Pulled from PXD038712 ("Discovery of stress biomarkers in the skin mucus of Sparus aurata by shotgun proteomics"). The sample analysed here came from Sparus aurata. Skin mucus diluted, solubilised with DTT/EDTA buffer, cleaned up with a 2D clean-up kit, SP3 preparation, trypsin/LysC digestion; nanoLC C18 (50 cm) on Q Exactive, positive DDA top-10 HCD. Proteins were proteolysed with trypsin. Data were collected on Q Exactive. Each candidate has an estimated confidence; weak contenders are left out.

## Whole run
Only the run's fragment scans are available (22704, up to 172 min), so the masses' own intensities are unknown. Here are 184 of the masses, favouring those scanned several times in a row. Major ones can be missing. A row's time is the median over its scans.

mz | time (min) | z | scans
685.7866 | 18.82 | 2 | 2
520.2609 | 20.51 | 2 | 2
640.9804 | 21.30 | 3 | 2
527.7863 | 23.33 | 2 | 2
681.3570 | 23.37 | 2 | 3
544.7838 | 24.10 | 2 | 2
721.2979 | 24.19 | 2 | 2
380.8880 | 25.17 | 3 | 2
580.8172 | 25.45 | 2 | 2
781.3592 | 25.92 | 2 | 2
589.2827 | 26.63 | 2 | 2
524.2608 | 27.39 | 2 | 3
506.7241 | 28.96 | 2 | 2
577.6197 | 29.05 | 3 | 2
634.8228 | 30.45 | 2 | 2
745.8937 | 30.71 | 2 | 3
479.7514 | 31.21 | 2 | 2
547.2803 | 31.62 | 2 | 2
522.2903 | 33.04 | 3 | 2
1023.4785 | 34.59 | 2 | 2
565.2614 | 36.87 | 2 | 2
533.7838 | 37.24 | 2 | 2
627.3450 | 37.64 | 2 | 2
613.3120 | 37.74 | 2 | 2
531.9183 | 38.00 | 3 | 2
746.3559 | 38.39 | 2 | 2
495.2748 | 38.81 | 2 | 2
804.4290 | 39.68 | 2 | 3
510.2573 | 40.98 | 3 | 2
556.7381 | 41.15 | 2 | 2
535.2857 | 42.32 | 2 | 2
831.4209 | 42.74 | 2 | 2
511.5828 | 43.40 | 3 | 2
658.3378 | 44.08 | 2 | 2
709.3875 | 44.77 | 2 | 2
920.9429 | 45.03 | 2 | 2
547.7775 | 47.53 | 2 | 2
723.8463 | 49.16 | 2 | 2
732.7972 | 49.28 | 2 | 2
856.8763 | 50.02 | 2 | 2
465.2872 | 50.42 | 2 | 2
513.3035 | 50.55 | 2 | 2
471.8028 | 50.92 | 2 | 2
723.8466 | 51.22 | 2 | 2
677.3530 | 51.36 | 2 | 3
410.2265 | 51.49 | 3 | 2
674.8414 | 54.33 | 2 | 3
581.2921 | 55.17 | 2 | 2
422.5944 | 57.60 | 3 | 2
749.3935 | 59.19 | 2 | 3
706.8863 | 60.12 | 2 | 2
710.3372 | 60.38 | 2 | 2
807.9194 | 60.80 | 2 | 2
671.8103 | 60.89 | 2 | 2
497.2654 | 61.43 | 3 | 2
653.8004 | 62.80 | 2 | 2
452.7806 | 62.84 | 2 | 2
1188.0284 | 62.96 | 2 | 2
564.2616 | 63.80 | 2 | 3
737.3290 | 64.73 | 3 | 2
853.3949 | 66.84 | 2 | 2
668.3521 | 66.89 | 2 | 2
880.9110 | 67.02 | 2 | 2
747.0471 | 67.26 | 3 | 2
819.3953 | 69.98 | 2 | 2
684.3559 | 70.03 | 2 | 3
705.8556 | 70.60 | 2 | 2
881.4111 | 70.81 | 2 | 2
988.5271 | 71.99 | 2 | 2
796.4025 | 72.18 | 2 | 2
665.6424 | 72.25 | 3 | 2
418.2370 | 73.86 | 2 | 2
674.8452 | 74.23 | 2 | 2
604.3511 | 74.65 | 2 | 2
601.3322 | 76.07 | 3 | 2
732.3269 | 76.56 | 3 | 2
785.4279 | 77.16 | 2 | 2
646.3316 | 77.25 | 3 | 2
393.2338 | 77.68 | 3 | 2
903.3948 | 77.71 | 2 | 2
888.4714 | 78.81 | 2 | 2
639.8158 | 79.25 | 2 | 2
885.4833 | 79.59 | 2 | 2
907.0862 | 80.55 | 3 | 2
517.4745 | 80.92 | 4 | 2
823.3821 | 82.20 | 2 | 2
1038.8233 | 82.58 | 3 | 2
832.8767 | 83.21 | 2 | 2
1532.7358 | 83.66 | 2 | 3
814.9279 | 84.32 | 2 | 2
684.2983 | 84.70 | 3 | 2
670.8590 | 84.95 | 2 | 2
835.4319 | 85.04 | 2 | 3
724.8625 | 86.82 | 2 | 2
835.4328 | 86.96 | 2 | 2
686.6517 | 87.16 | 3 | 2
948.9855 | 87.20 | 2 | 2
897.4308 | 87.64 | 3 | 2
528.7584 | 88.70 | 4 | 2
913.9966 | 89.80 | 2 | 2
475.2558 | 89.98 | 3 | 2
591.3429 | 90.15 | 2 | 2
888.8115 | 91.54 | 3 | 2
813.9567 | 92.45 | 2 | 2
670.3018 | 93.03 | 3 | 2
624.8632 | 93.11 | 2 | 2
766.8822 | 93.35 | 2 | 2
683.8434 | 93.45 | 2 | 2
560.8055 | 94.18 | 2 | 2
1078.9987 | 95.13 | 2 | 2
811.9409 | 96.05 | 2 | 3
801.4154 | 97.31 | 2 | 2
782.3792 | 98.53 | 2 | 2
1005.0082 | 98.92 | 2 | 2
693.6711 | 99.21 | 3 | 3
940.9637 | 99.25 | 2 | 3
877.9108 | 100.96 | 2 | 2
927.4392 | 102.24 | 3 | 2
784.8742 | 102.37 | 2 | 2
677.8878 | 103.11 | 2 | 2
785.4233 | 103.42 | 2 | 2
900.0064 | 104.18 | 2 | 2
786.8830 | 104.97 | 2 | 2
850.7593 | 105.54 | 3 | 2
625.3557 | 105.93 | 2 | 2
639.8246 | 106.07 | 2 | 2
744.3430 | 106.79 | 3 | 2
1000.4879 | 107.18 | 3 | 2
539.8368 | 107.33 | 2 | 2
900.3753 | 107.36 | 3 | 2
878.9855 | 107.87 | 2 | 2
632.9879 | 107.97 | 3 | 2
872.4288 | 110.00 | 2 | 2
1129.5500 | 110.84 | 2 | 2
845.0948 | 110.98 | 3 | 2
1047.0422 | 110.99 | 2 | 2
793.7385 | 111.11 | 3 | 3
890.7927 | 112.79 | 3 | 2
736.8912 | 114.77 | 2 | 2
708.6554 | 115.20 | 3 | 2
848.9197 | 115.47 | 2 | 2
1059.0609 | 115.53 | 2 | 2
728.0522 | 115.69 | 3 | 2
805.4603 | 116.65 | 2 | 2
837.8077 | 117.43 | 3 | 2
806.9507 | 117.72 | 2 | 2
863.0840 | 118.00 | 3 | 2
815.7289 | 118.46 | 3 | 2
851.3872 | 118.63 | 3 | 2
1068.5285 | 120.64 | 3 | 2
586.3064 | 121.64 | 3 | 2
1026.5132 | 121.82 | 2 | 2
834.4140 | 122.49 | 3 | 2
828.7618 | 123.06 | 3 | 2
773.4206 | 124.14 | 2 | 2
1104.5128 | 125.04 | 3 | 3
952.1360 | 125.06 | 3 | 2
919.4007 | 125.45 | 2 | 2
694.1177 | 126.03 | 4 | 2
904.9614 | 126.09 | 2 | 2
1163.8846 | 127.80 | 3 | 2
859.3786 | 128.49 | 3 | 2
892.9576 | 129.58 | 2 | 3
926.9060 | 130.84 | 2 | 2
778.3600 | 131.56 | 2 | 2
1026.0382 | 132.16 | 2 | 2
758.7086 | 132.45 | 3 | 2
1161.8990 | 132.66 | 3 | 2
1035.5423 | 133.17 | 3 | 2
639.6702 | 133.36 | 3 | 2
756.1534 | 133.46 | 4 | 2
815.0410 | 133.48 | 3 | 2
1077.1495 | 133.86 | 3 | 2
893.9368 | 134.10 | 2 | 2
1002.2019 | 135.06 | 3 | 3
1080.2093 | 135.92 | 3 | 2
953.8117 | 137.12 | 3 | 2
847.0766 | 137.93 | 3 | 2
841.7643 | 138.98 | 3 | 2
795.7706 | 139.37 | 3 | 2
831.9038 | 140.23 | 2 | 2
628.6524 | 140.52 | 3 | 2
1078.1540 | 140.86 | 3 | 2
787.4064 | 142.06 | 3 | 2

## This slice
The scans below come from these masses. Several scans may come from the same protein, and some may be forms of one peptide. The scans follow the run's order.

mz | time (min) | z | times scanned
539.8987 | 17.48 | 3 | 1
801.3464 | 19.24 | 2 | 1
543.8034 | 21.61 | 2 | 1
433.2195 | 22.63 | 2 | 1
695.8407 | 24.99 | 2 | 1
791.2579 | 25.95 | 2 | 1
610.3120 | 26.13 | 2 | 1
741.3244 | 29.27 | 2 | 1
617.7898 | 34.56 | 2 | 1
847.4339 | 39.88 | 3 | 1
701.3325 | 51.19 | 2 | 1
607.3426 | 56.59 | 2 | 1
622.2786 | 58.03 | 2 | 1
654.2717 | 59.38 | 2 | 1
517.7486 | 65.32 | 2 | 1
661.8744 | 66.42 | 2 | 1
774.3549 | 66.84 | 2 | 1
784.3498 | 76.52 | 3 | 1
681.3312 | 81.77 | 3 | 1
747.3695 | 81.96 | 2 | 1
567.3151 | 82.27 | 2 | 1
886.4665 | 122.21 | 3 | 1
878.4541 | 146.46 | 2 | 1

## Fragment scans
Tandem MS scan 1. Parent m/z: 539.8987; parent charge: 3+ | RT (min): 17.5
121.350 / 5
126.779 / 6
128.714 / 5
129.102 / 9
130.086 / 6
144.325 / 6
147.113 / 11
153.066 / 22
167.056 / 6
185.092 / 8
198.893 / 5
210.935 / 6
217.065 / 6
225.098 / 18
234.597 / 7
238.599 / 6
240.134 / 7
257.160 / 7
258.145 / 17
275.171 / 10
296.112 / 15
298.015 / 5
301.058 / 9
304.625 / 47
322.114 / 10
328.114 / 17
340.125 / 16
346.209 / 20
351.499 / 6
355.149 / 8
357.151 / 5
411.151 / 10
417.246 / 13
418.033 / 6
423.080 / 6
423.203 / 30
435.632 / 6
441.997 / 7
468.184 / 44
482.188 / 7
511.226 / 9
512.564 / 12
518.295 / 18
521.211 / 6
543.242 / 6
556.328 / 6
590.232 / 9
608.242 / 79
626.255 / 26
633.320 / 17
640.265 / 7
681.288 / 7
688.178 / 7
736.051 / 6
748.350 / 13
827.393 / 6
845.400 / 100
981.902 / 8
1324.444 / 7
Assignment: HSDQASM(ox)PDDTAAQK (0.99)
Peak assignments: 147.11 y1 | 275.17 y2 | 346.21 y3 | 417.25 y4 | 518.30 y5 | 633.32 y6 | 748.35 y7 | 845.40 y8 | 423.20 y8++ | 225.10 b2 | 340.13 b3 | 468.18 b4 | 234.60 b4++ | 626.26 b6 | 129.10 y1-H2O | 130.09 y1-NH3 | 257.16 y2-H2O | 258.15 y2-NH3 | 827.39 y8-H2O | 322.11 b3-H2O | 521.21 b5-H2O | 608.24 b6-H2O | 304.63 b6-H2O++ | 328.11 internal-PDD

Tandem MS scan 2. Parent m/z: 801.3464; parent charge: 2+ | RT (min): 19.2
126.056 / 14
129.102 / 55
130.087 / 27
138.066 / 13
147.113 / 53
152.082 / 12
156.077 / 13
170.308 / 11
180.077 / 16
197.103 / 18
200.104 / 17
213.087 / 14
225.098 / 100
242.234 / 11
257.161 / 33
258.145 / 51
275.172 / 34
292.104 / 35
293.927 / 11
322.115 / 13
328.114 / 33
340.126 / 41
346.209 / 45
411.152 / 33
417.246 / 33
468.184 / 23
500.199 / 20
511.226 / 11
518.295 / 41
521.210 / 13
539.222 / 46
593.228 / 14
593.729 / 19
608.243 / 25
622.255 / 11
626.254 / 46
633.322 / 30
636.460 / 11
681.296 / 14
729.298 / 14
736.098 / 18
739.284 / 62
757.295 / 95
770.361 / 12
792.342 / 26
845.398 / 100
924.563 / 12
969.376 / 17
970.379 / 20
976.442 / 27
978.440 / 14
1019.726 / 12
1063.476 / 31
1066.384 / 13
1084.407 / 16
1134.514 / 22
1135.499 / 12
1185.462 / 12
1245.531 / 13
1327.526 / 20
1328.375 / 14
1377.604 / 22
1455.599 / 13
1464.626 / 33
Relative to scan 1, this peptide measures about 16.00 Da lighter. Shared peaks include that scan's b6, y1, y2, y3, y4, y5, y6 and y8.
Assignment: HSDQASMPDDTAAQK (0.99)
Peak assignments: 147.11 y1 | 275.17 y2 | 346.21 y3 | 417.25 y4 | 518.30 y5 | 633.32 y6 | 845.40 y8 | 976.44 y9 | 1063.48 y10 | 1134.51 y11 | 1377.60 y13 | 1464.63 y14 | 225.10 b2 | 340.13 b3 | 468.18 b4 | 539.22 b5 | 626.25 b6 | 757.30 b7 | 969.38 b9 | 1084.41 b10 | 1185.46 b11 | 593.23 b11++ | 1327.53 b13 | 129.10 y1-H2O | 130.09 y1-NH3 | 257.16 y2-H2O | 258.15 y2-NH3 | 322.12 b3-H2O | 521.21 b5-H2O | 608.24 b6-H2O | 739.28 b7-H2O | 1066.38 b10-H2O | 197.10 a2 | 511.23 a5 | 729.30 a7 | 792.34 precursor-H2O++ | 200.10 internal-QA | 213.09 internal-PD | 328.11 internal-PDD | 500.20 internal-PDDTA | 593.73 b11++ M+1 | 970.38 b9 M+1

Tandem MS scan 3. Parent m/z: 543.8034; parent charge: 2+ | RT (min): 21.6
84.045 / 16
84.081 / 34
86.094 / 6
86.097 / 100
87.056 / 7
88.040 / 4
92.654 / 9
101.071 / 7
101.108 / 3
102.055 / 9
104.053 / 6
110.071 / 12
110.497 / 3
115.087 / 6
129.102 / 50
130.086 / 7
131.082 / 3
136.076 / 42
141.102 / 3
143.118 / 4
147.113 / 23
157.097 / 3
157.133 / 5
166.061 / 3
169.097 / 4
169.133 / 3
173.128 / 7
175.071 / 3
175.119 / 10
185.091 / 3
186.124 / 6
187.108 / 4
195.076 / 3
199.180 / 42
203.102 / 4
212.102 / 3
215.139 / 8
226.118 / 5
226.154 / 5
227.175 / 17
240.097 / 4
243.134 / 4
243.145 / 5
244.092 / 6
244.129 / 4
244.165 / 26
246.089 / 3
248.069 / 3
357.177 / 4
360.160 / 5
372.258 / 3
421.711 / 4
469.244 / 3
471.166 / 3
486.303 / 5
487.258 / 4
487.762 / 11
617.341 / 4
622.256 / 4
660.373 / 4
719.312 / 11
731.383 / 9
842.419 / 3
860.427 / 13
Assignment: LLENMNKPK (0.99)
Peak assignments: 147.11 y1 | 244.17 y2 | 372.26 y3 | 486.30 y4 | 617.34 y5 | 731.38 y6 | 860.43 y7 | 487.26 y8++ | 227.18 b2 | 129.10 y1-H2O | 130.09 y1-NH3 | 226.15 y2-H2O | 842.42 y7-H2O | 421.71 y7-H2O++ | 199.18 a2 | 215.14 internal-LE-CO | 243.13 internal-LE | 243.15 internal-NK | 244.09 internal-EN | 246.09 internal-NM | 357.18 internal-LEN | 84.05 imm(E-H2O) | 84.08 imm(K-NH3) | 86.10 imm(L/I) | 87.06 imm(N) | 101.11 imm(K) | 102.06 imm(E) | 104.05 imm(M)

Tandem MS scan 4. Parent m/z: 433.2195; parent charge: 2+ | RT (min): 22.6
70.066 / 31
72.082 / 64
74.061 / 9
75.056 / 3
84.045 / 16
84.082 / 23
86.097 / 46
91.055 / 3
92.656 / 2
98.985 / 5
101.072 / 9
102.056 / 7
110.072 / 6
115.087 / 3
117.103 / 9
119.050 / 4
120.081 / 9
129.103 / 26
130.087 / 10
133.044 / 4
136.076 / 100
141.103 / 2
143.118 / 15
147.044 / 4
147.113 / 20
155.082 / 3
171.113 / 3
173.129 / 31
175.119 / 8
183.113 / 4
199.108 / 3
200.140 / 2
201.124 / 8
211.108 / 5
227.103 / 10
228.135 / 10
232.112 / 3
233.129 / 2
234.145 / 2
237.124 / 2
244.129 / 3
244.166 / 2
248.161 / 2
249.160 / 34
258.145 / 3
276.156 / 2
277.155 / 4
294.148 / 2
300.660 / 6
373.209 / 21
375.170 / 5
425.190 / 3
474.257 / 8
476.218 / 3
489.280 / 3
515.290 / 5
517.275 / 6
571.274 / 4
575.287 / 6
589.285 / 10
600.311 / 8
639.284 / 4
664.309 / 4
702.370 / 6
Assignment: YLDTPEK (0.99)
Peak assignments: 147.11 y1 | 276.16 y2 | 373.21 y3 | 474.26 y4 | 589.29 y5 | 702.37 y6 | 277.16 b2 | 129.10 y1-H2O | 130.09 y1-NH3 | 258.15 y2-H2O | 571.27 y5-H2O | 249.16 a2 | 171.11 internal-TP-CO | 199.11 internal-TP | 227.10 internal-PE | 70.07 imm(P) | 74.06 imm(T) | 84.05 imm(E-H2O) | 84.08 imm(K-NH3) | 86.10 imm(L/I) | 102.06 imm(E) | 136.08 imm(Y)

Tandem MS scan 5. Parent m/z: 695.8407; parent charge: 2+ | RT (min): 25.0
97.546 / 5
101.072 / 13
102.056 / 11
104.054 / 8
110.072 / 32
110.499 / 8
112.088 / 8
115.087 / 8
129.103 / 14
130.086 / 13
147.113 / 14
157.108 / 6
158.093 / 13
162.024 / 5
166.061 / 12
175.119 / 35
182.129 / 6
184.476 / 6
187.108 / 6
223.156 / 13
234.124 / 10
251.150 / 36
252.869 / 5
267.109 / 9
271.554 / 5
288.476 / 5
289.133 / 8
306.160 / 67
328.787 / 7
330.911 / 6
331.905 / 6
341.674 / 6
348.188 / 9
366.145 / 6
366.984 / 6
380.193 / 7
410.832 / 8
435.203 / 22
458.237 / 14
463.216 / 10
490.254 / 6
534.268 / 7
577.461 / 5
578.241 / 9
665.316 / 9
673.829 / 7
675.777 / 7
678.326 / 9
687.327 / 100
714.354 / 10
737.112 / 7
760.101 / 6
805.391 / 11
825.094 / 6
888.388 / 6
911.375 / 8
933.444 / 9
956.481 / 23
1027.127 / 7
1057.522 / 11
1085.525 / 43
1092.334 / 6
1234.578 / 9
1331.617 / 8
Assignment: RATEQQLEEMR (0.99)
Peak assignments: 175.12 y1 | 306.16 y2 | 435.20 y3 | 805.39 y6 | 933.44 y7 | 1234.58 y10 | 458.24 b4 | 714.35 b6 | 956.48 b8 | 1085.53 b9 | 157.11 y1-H2O | 158.09 y1-NH3 | 289.13 y2-NH3 | 1057.52 a9 | 687.33 precursor-NH3++ | 101.07 imm(Q) | 102.06 imm(E) | 104.05 imm(M) | 112.09 imm(R-NH3)

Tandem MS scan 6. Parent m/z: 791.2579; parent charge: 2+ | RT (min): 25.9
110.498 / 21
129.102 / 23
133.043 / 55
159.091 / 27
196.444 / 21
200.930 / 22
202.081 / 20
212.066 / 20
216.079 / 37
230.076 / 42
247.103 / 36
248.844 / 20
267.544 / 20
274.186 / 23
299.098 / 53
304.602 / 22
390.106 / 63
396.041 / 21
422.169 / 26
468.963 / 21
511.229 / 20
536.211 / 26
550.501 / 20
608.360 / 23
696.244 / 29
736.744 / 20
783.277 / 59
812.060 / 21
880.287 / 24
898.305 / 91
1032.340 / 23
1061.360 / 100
Assignment: DNC(cam)MYDSC(cam)NC(cam)DK (0.99)
Peak assignments: 422.17 y3 | 536.21 y4 | 696.24 y5 | 783.28 y6 | 898.31 y7 | 1061.36 y8 | 230.08 b2 | 390.11 b3 | 129.10 y1-H2O | 880.29 y7-H2O | 212.07 b2-H2O | 202.08 a2 | 133.04 imm(C(cam))

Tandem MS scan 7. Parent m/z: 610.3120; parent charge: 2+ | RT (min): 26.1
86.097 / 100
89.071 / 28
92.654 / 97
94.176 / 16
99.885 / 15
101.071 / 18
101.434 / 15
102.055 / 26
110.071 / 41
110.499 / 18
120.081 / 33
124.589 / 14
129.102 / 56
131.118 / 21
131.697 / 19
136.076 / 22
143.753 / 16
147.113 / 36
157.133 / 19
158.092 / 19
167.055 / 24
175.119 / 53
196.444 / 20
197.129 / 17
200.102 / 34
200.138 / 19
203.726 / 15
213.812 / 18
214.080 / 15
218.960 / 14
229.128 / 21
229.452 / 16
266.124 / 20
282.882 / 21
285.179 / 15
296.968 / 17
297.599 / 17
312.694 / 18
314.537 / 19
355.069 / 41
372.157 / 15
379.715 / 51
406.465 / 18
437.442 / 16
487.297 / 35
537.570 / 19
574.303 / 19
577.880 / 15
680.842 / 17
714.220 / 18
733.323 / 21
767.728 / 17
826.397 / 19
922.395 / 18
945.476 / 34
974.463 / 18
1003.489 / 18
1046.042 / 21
Assignment: AQFDRDLQAR (0.98)
Peak assignments: 175.12 y1 | 487.30 y4 | 379.72 y6++ | 200.10 b2 | 733.32 b6 | 974.46 b8 | 158.09 y1-NH3 | 229.13 y2-NH3 | 1003.49 y8-NH3 | 86.10 imm(L/I) | 101.07 imm(Q) | 120.08 imm(F)

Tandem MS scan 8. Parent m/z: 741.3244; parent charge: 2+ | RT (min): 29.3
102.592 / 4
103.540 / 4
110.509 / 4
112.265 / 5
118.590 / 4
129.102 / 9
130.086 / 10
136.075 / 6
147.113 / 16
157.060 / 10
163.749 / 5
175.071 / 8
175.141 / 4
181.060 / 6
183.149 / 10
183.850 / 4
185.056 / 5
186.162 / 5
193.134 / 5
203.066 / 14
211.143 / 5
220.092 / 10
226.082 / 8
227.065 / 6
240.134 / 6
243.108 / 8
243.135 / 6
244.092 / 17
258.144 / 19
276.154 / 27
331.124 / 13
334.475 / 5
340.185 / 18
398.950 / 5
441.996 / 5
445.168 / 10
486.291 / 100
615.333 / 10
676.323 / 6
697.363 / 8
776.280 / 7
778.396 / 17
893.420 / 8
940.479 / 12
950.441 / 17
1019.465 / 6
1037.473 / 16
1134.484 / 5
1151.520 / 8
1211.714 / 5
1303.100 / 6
Assignment: SDQNSGDYEPIEK (0.99)
Peak assignments: 147.11 y1 | 276.15 y2 | 486.29 y4 | 615.33 y5 | 778.40 y6 | 893.42 y7 | 950.44 y8 | 1037.47 y9 | 1151.52 y10 | 203.07 b2 | 331.12 b3 | 445.17 b4 | 129.10 y1-H2O | 130.09 y1-NH3 | 258.14 y2-H2O | 1019.47 y9-H2O | 1134.48 y10-NH3 | 185.06 b2-H2O | 175.07 a2 | 183.15 internal-PI-CO | 211.14 internal-PI | 243.11 internal-QN | 243.14 internal-IE | 244.09 internal-DQ | 340.19 internal-EPI | 136.08 imm(Y)

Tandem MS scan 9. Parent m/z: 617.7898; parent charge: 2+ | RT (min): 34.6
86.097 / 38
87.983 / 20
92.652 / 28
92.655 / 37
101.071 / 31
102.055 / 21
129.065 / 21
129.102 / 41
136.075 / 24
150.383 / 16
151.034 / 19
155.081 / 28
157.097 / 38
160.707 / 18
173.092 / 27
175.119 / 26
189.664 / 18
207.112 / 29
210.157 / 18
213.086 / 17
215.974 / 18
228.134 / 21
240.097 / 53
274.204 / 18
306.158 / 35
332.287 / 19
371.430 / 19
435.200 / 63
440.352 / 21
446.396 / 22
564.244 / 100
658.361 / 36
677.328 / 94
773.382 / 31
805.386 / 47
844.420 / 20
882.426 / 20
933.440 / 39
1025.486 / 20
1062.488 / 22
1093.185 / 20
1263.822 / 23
Against scan 5, this peptide measures about 156.10 Da lighter. The peaks in common include that scan's y1, y2, y3, y6 and y7.
Assignment: ATEQQLEEMR (0.99)
Peak assignments: 175.12 y1 | 306.16 y2 | 435.20 y3 | 564.24 y4 | 677.33 y5 | 805.39 y6 | 933.44 y7 | 1062.49 y8 | 173.09 b2 | 155.08 b2-H2O | 86.10 imm(L/I) | 101.07 imm(Q) | 102.06 imm(E)

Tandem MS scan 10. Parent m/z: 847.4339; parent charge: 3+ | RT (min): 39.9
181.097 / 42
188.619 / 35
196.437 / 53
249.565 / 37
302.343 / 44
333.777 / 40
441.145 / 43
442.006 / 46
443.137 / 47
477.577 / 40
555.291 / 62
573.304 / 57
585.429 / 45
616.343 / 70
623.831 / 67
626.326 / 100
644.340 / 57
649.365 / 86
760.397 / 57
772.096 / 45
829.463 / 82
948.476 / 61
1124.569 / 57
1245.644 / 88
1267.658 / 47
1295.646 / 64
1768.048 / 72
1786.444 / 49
Assignment: LSVSEEPPLHRVTTGPPSTDHQR (0.45); alternatively TASGSPRPAGRAGQPTVTSGSPMAAVK at M+1 (0.15); alternatively other (0.40)
Different peptides fit this precursor.
Peak assignments, assuming the first: 1295.65 y12 | 948.48 y17++ | 1245.64 b11

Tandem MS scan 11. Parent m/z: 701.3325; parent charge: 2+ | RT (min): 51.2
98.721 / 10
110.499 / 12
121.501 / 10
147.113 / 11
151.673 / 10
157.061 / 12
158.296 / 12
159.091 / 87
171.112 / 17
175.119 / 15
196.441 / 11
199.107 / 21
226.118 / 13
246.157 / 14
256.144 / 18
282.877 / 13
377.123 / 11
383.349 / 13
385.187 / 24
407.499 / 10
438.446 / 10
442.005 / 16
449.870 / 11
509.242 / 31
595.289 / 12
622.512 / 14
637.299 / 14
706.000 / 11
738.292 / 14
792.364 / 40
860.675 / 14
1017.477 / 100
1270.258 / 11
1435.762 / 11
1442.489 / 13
Assignment: TPWPQGTEC(cam)VAR (0.90)
Peak assignments: 175.12 y1 | 246.16 y2 | 792.36 y7 | 1017.48 y9 | 509.24 y9++ | 199.11 b2 | 385.19 b3 | 171.11 a2 | 226.12 internal-PQ | 159.09 imm(W)

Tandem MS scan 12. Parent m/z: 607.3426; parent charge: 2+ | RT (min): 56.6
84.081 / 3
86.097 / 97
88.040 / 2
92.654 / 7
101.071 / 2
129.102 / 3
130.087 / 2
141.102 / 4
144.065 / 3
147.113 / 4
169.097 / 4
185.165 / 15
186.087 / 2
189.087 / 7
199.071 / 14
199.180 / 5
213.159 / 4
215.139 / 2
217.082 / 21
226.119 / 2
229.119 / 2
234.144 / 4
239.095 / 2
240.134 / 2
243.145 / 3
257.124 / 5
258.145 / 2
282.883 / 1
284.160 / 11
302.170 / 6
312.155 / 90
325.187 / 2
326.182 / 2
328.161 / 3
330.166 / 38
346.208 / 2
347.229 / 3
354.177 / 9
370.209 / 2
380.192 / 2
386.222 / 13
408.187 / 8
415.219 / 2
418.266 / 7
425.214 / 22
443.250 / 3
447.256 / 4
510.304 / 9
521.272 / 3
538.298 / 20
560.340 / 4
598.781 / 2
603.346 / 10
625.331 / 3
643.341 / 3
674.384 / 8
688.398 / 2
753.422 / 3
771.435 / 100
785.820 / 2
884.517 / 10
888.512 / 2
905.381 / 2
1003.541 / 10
Assignment: DTIIPAGQAISK (0.99)
Peak assignments: 147.11 y1 | 234.14 y2 | 347.23 y3 | 418.27 y4 | 603.35 y6 | 674.38 y7 | 771.44 y8 | 386.22 y8++ | 884.52 y9 | 217.08 b2 | 330.17 b3 | 443.25 b4 | 129.10 y1-H2O | 130.09 y1-NH3 | 753.42 y8-H2O | 199.07 b2-H2O | 312.16 b3-H2O | 88.04 a1 | 189.09 a2 | 302.17 a3 | 141.10 internal-PA-CO | 169.10 internal-PA | 186.09 internal-GQ | 215.14 internal-TI | 226.12 internal-PAG | 257.12 internal-AGQ | 328.16 internal-AGQA | 354.18 internal-PAGQ | 370.21 internal-GQAI | 425.21 internal-PAGQA | 538.30 internal-PAGQAI | 84.08 imm(K-NH3) | 86.10 imm(L/I) | 101.07 imm(Q)

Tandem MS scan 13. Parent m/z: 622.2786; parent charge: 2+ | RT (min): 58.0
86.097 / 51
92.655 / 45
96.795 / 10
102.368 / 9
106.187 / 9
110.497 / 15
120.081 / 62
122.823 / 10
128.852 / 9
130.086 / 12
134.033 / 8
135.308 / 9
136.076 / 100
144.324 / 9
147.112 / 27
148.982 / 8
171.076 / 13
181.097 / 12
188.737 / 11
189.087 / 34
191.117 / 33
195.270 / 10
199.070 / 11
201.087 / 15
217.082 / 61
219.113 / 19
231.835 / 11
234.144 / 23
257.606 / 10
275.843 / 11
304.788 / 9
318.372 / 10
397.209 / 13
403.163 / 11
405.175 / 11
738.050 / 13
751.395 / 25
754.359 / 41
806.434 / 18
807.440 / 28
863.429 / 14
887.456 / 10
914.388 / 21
Assignment: SELC(cam)LEDYSK (0.99)
Peak assignments: 147.11 y1 | 234.14 y2 | 397.21 y3 | 754.36 y6 | 914.39 y7 | 217.08 b2 | 130.09 y1-NH3 | 199.07 b2-H2O | 189.09 a2 | 403.16 internal-ELC(cam) | 86.10 imm(L/I) | 136.08 imm(Y)

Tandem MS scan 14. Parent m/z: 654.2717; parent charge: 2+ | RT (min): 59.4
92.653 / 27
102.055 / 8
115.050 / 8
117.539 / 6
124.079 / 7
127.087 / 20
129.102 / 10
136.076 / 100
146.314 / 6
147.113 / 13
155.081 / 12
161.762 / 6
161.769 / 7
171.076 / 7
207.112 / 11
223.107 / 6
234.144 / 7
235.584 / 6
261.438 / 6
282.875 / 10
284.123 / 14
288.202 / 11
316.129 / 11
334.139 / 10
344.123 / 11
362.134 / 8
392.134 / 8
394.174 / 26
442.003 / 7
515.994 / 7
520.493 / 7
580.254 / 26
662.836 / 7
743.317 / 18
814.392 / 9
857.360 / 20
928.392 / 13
Assignment: ESYANYWC(cam)SK (0.99)
Peak assignments: 147.11 y1 | 234.14 y2 | 394.17 y3 | 580.25 y4 | 743.32 y5 | 857.36 y6 | 928.39 y7 | 129.10 y1-H2O | 362.13 b3-H2O | 102.06 a1 | 136.08 imm(Y)

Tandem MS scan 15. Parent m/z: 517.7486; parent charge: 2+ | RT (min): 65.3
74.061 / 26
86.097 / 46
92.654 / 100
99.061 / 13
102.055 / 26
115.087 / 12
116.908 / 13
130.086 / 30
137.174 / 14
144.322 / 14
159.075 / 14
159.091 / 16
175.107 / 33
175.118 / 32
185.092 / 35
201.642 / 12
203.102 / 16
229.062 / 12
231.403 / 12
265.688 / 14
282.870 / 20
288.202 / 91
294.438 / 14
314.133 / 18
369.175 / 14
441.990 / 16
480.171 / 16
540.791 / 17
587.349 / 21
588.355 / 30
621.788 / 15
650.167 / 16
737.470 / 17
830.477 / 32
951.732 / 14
Assignment: TDPNGDFIR (0.90)
Peak assignments: 175.12 y1 | 288.20 y2 | 314.13 b3 | 74.06 a1 | 86.10 imm(L/I)

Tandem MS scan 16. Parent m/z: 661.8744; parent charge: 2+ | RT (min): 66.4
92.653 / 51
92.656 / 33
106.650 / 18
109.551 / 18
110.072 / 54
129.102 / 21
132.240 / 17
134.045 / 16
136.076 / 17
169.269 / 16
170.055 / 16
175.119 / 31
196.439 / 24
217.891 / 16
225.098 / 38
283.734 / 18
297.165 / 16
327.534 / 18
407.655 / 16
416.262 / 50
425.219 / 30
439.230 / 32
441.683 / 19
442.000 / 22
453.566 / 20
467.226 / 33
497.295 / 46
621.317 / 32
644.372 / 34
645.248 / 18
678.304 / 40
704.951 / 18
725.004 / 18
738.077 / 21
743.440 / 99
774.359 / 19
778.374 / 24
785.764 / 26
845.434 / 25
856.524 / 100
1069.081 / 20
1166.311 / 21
Assignment: LESHLVLDQLR (0.99)
Peak assignments: 175.12 y1 | 416.26 y3 | 644.37 y5 | 743.44 y6 | 856.52 y7 | 497.30 y8++ | 467.23 b4 | 439.23 a4 | 110.07 imm(H)

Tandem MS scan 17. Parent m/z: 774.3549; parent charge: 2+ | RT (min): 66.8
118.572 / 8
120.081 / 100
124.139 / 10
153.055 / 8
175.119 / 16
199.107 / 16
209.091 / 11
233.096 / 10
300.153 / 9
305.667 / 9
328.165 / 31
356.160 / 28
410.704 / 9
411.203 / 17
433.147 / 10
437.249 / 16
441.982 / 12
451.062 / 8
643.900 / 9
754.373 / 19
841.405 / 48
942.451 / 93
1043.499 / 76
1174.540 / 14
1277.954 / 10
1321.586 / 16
Assignment: EPFMTTSTSEVYR (0.99)
Peak assignments: 175.12 y1 | 437.25 y3 | 754.37 y6 | 841.41 y7 | 942.45 y8 | 1043.50 y9 | 1174.54 y10 | 209.09 b2-H2O | 356.16 b3-H2O | 199.11 a2 | 233.10 internal-MT | 120.08 imm(F)

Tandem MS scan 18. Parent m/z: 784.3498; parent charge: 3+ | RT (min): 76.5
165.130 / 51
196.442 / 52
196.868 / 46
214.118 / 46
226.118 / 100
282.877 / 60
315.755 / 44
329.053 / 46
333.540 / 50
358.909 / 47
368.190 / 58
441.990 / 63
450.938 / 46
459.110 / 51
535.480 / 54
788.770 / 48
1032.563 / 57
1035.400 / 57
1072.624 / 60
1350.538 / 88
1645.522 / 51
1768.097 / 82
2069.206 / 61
Assignment: AAATAAAMVDKWEGEDEDEDVK (0.60); alternatively other (0.40)
Peak assignments: 1035.40 y9 | 1350.54 y11 | 214.12 b3 | 368.19 b5-H2O

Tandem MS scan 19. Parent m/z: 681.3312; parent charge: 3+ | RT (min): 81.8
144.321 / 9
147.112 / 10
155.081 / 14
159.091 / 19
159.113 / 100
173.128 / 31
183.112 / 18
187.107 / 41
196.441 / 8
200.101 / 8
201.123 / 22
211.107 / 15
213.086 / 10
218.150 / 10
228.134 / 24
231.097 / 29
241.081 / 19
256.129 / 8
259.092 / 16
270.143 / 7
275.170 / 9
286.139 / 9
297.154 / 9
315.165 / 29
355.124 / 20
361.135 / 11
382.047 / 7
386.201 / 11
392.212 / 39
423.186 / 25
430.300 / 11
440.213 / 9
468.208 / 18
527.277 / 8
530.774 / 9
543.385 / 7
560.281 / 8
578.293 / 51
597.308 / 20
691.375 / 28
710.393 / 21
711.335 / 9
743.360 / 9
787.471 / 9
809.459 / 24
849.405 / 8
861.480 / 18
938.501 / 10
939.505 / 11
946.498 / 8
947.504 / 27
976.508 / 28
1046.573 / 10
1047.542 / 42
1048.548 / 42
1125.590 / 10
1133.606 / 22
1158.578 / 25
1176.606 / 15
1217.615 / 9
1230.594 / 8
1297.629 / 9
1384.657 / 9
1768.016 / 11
Assignment: EEVTVTSGDWEVLANHGAK (0.90)
Peak assignments: 147.11 y1 | 218.15 y2 | 275.17 y3 | 597.31 y6 | 710.39 y7 | 809.46 y8 | 938.50 y9 | 259.09 b2 | 201.12 y2-NH3 | 241.08 b2-H2O | 231.10 a2 | 159.09 imm(W)
Apparently also in the isolation window: LNSVC(cam)NEIGLLK [z=2] - 228.13 b2 | 315.17 b3 | 430.30 y4 | 543.39 y5 | 946.50 y8

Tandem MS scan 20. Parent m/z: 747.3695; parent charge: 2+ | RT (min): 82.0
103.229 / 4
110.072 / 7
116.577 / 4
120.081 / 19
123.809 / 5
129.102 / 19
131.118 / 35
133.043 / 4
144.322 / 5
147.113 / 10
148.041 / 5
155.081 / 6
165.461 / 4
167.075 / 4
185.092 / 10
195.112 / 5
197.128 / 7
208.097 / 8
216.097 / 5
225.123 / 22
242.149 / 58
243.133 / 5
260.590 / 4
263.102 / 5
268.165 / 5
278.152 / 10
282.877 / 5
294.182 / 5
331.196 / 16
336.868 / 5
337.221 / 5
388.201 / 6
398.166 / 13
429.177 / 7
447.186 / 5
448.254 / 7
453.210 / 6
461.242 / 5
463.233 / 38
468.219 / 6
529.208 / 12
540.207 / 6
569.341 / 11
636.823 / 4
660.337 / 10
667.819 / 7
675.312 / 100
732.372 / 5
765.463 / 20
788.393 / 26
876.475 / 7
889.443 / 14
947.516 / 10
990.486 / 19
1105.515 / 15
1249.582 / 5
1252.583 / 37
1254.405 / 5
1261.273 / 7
Assignment: IQFDTTLPDGQMK (0.99)
Peak assignments: 147.11 y1 | 278.15 y2 | 463.23 y4 | 675.31 y6 | 788.39 y7 | 889.44 y8 | 990.49 y9 | 1105.52 y10 | 1252.58 y11 | 242.15 b2 | 129.10 y1-H2O | 388.20 y3-H2O | 225.12 b2-NH3 | 263.10 internal-FD | 398.17 internal-PDGQ | 529.21 internal-PDGQM | 120.08 imm(F)

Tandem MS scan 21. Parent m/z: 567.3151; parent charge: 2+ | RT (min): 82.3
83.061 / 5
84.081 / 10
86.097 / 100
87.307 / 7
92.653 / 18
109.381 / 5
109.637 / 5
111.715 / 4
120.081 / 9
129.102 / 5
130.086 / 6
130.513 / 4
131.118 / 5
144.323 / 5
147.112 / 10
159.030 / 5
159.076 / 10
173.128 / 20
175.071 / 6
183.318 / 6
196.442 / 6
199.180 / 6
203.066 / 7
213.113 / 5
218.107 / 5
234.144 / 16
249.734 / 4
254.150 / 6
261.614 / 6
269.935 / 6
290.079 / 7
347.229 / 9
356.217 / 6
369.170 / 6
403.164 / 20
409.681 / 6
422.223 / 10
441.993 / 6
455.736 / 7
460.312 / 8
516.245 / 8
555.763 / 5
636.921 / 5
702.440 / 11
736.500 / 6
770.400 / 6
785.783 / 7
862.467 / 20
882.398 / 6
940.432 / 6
Assignment: ASIC(cam)EILISK (0.99)
Peak assignments: 147.11 y1 | 234.14 y2 | 347.23 y3 | 460.31 y4 | 702.44 y6 | 862.47 y7 | 159.08 b2 | 129.10 y1-H2O | 130.09 y1-NH3 | 254.15 b3-H2O | 290.08 internal-C(cam)E | 356.22 internal-EIL | 403.16 internal-IC(cam)E | 516.25 internal-IC(cam)EI | 84.08 imm(K-NH3) | 86.10 imm(L/I)

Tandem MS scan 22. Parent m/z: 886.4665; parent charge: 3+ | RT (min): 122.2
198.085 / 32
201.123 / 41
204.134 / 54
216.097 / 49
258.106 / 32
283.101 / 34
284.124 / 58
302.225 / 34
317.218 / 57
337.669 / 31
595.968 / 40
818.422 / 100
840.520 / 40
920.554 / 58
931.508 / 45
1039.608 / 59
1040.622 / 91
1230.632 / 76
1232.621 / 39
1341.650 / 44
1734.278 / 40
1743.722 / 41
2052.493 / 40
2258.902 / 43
Assignment: KLPLTSLSQAMQEGGGQLGDESLIGK (0.90)
Peak assignments: 204.13 y2 | 317.22 y3 | 818.42 y8 | 931.51 y9 | 1230.63 y13 | 840.52 b8 | 1039.61 b10 | 1341.65 y14-H2O | 198.09 internal-SQ-H2O | 201.12 internal-SL | 216.10 internal-SQ | 258.11 internal-QE

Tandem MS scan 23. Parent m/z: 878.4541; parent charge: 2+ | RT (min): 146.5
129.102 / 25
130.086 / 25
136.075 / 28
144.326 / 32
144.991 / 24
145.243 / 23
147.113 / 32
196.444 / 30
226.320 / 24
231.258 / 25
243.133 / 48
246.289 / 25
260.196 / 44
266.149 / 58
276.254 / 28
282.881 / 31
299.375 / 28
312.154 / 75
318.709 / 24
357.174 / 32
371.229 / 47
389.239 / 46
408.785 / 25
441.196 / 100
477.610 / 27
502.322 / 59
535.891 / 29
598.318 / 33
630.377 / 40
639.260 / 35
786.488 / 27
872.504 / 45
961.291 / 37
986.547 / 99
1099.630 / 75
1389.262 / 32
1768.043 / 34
Assignment: (pyro)-QSLESELNELQIELK (0.99)
Peak assignments: 147.11 y1 | 260.20 y2 | 389.24 y3 | 502.32 y4 | 630.38 y5 | 872.50 y7 | 986.55 y8 | 1099.63 y9 | 312.15 b3 | 441.20 b4 | 129.10 y1-H2O | 130.09 y1-NH3 | 371.23 y3-H2O | 639.26 b6-H2O | 243.13 internal-LE | 357.17 internal-ELN

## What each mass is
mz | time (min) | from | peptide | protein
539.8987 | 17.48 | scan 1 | HSDQASM(ox)PDDTAAQK | MYH9
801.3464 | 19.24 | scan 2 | HSDQASMPDDTAAQK | MYH9
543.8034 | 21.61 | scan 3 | LLENMNKPK | MLKL
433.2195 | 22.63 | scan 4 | YLDTPEK | DPP9
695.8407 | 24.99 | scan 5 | RATEQQLEEMR | MYH9
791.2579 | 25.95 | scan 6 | DNC(cam)MYDSC(cam)NC(cam)DK | VWFD domain-containing protein (A0A671UB16)
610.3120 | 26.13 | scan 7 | AQFDRDLQAR | MYH9
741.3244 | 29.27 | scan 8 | SDQNSGDYEPIEK | Mucin-2-like (A0A671WQB2)
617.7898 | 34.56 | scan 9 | ATEQQLEEMR | MYH9
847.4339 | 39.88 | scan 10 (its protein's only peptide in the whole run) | LSVSEEPPLHRVTTGPPSTDHQR (only a guess) | Uncharacterized protein (A0A671VRA7), if the peptide is right (rests on one peptide)
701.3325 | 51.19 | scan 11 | TPWPQGTEC(cam)VAR | CSK
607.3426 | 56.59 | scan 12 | DTIIPAGQAISK | VWFD domain-containing protein (A0A671UB16)
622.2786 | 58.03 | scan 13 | SELC(cam)LEDYSK | MYH9
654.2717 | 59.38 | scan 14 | ESYANYWC(cam)SK | VWFD domain-containing protein (A0A671UB16)
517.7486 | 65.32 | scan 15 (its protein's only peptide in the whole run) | TDPNGDFIR | CRY1 (rests on one peptide)
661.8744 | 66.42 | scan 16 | LESHLVLDQLR | MYH9
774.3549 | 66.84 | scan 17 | EPFMTTSTSEVYR | MLKL
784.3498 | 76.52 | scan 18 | AAATAAAMVDKWEGEDEDEDVK (uncertain) | EIF3J, if the peptide is right
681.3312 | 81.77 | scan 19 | EEVTVTSGDWEVLANHGAK | DPP9
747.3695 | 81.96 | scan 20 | IQFDTTLPDGQMK | GFUS
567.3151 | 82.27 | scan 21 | ASIC(cam)EILISK | Mucin-2-like (A0A671WQB2)
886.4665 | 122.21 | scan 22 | KLPLTSLSQAMQEGGGQLGDESLIGK | arhgap17b
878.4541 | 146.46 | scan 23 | (pyro)-QSLESELNELQIELK | MYH9

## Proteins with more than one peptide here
- Scans 1, 2, 5, 7, 9, 13, 16 and 23: 7 peptides of Myosin-9 (MYH9, A0A671YFK1). These scans cover residues 295-304, 364-378, 687-697, 1224-1238, 1532-1542 and 1571-1580 of its 1960 residues.
- Scans 3 and 17: 2 peptides of Mixed lineage kinase domain like pseudokinase (MLKL, A0A671U353). These scans cover residues 170-178 and 199-211 of its 469 residues.
- Scans 4 and 19: 2 peptides of dipeptidyl-peptidase IV (DPP9, A0A671VDL2). These scans cover residues 548-566 and 839-845 of its 932 residues.
- Scans 6, 12 and 14: 3 peptides of VWFD domain-containing protein (A0A671UB16). These scans cover residues 506-515, 537-548 and 648-659 of its 1468 residues.
- Scans 8 and 21: 2 peptides of Mucin-2-like (A0A671WQB2). These scans cover residues 267-279 and 2421-2430 of its 2935 residues.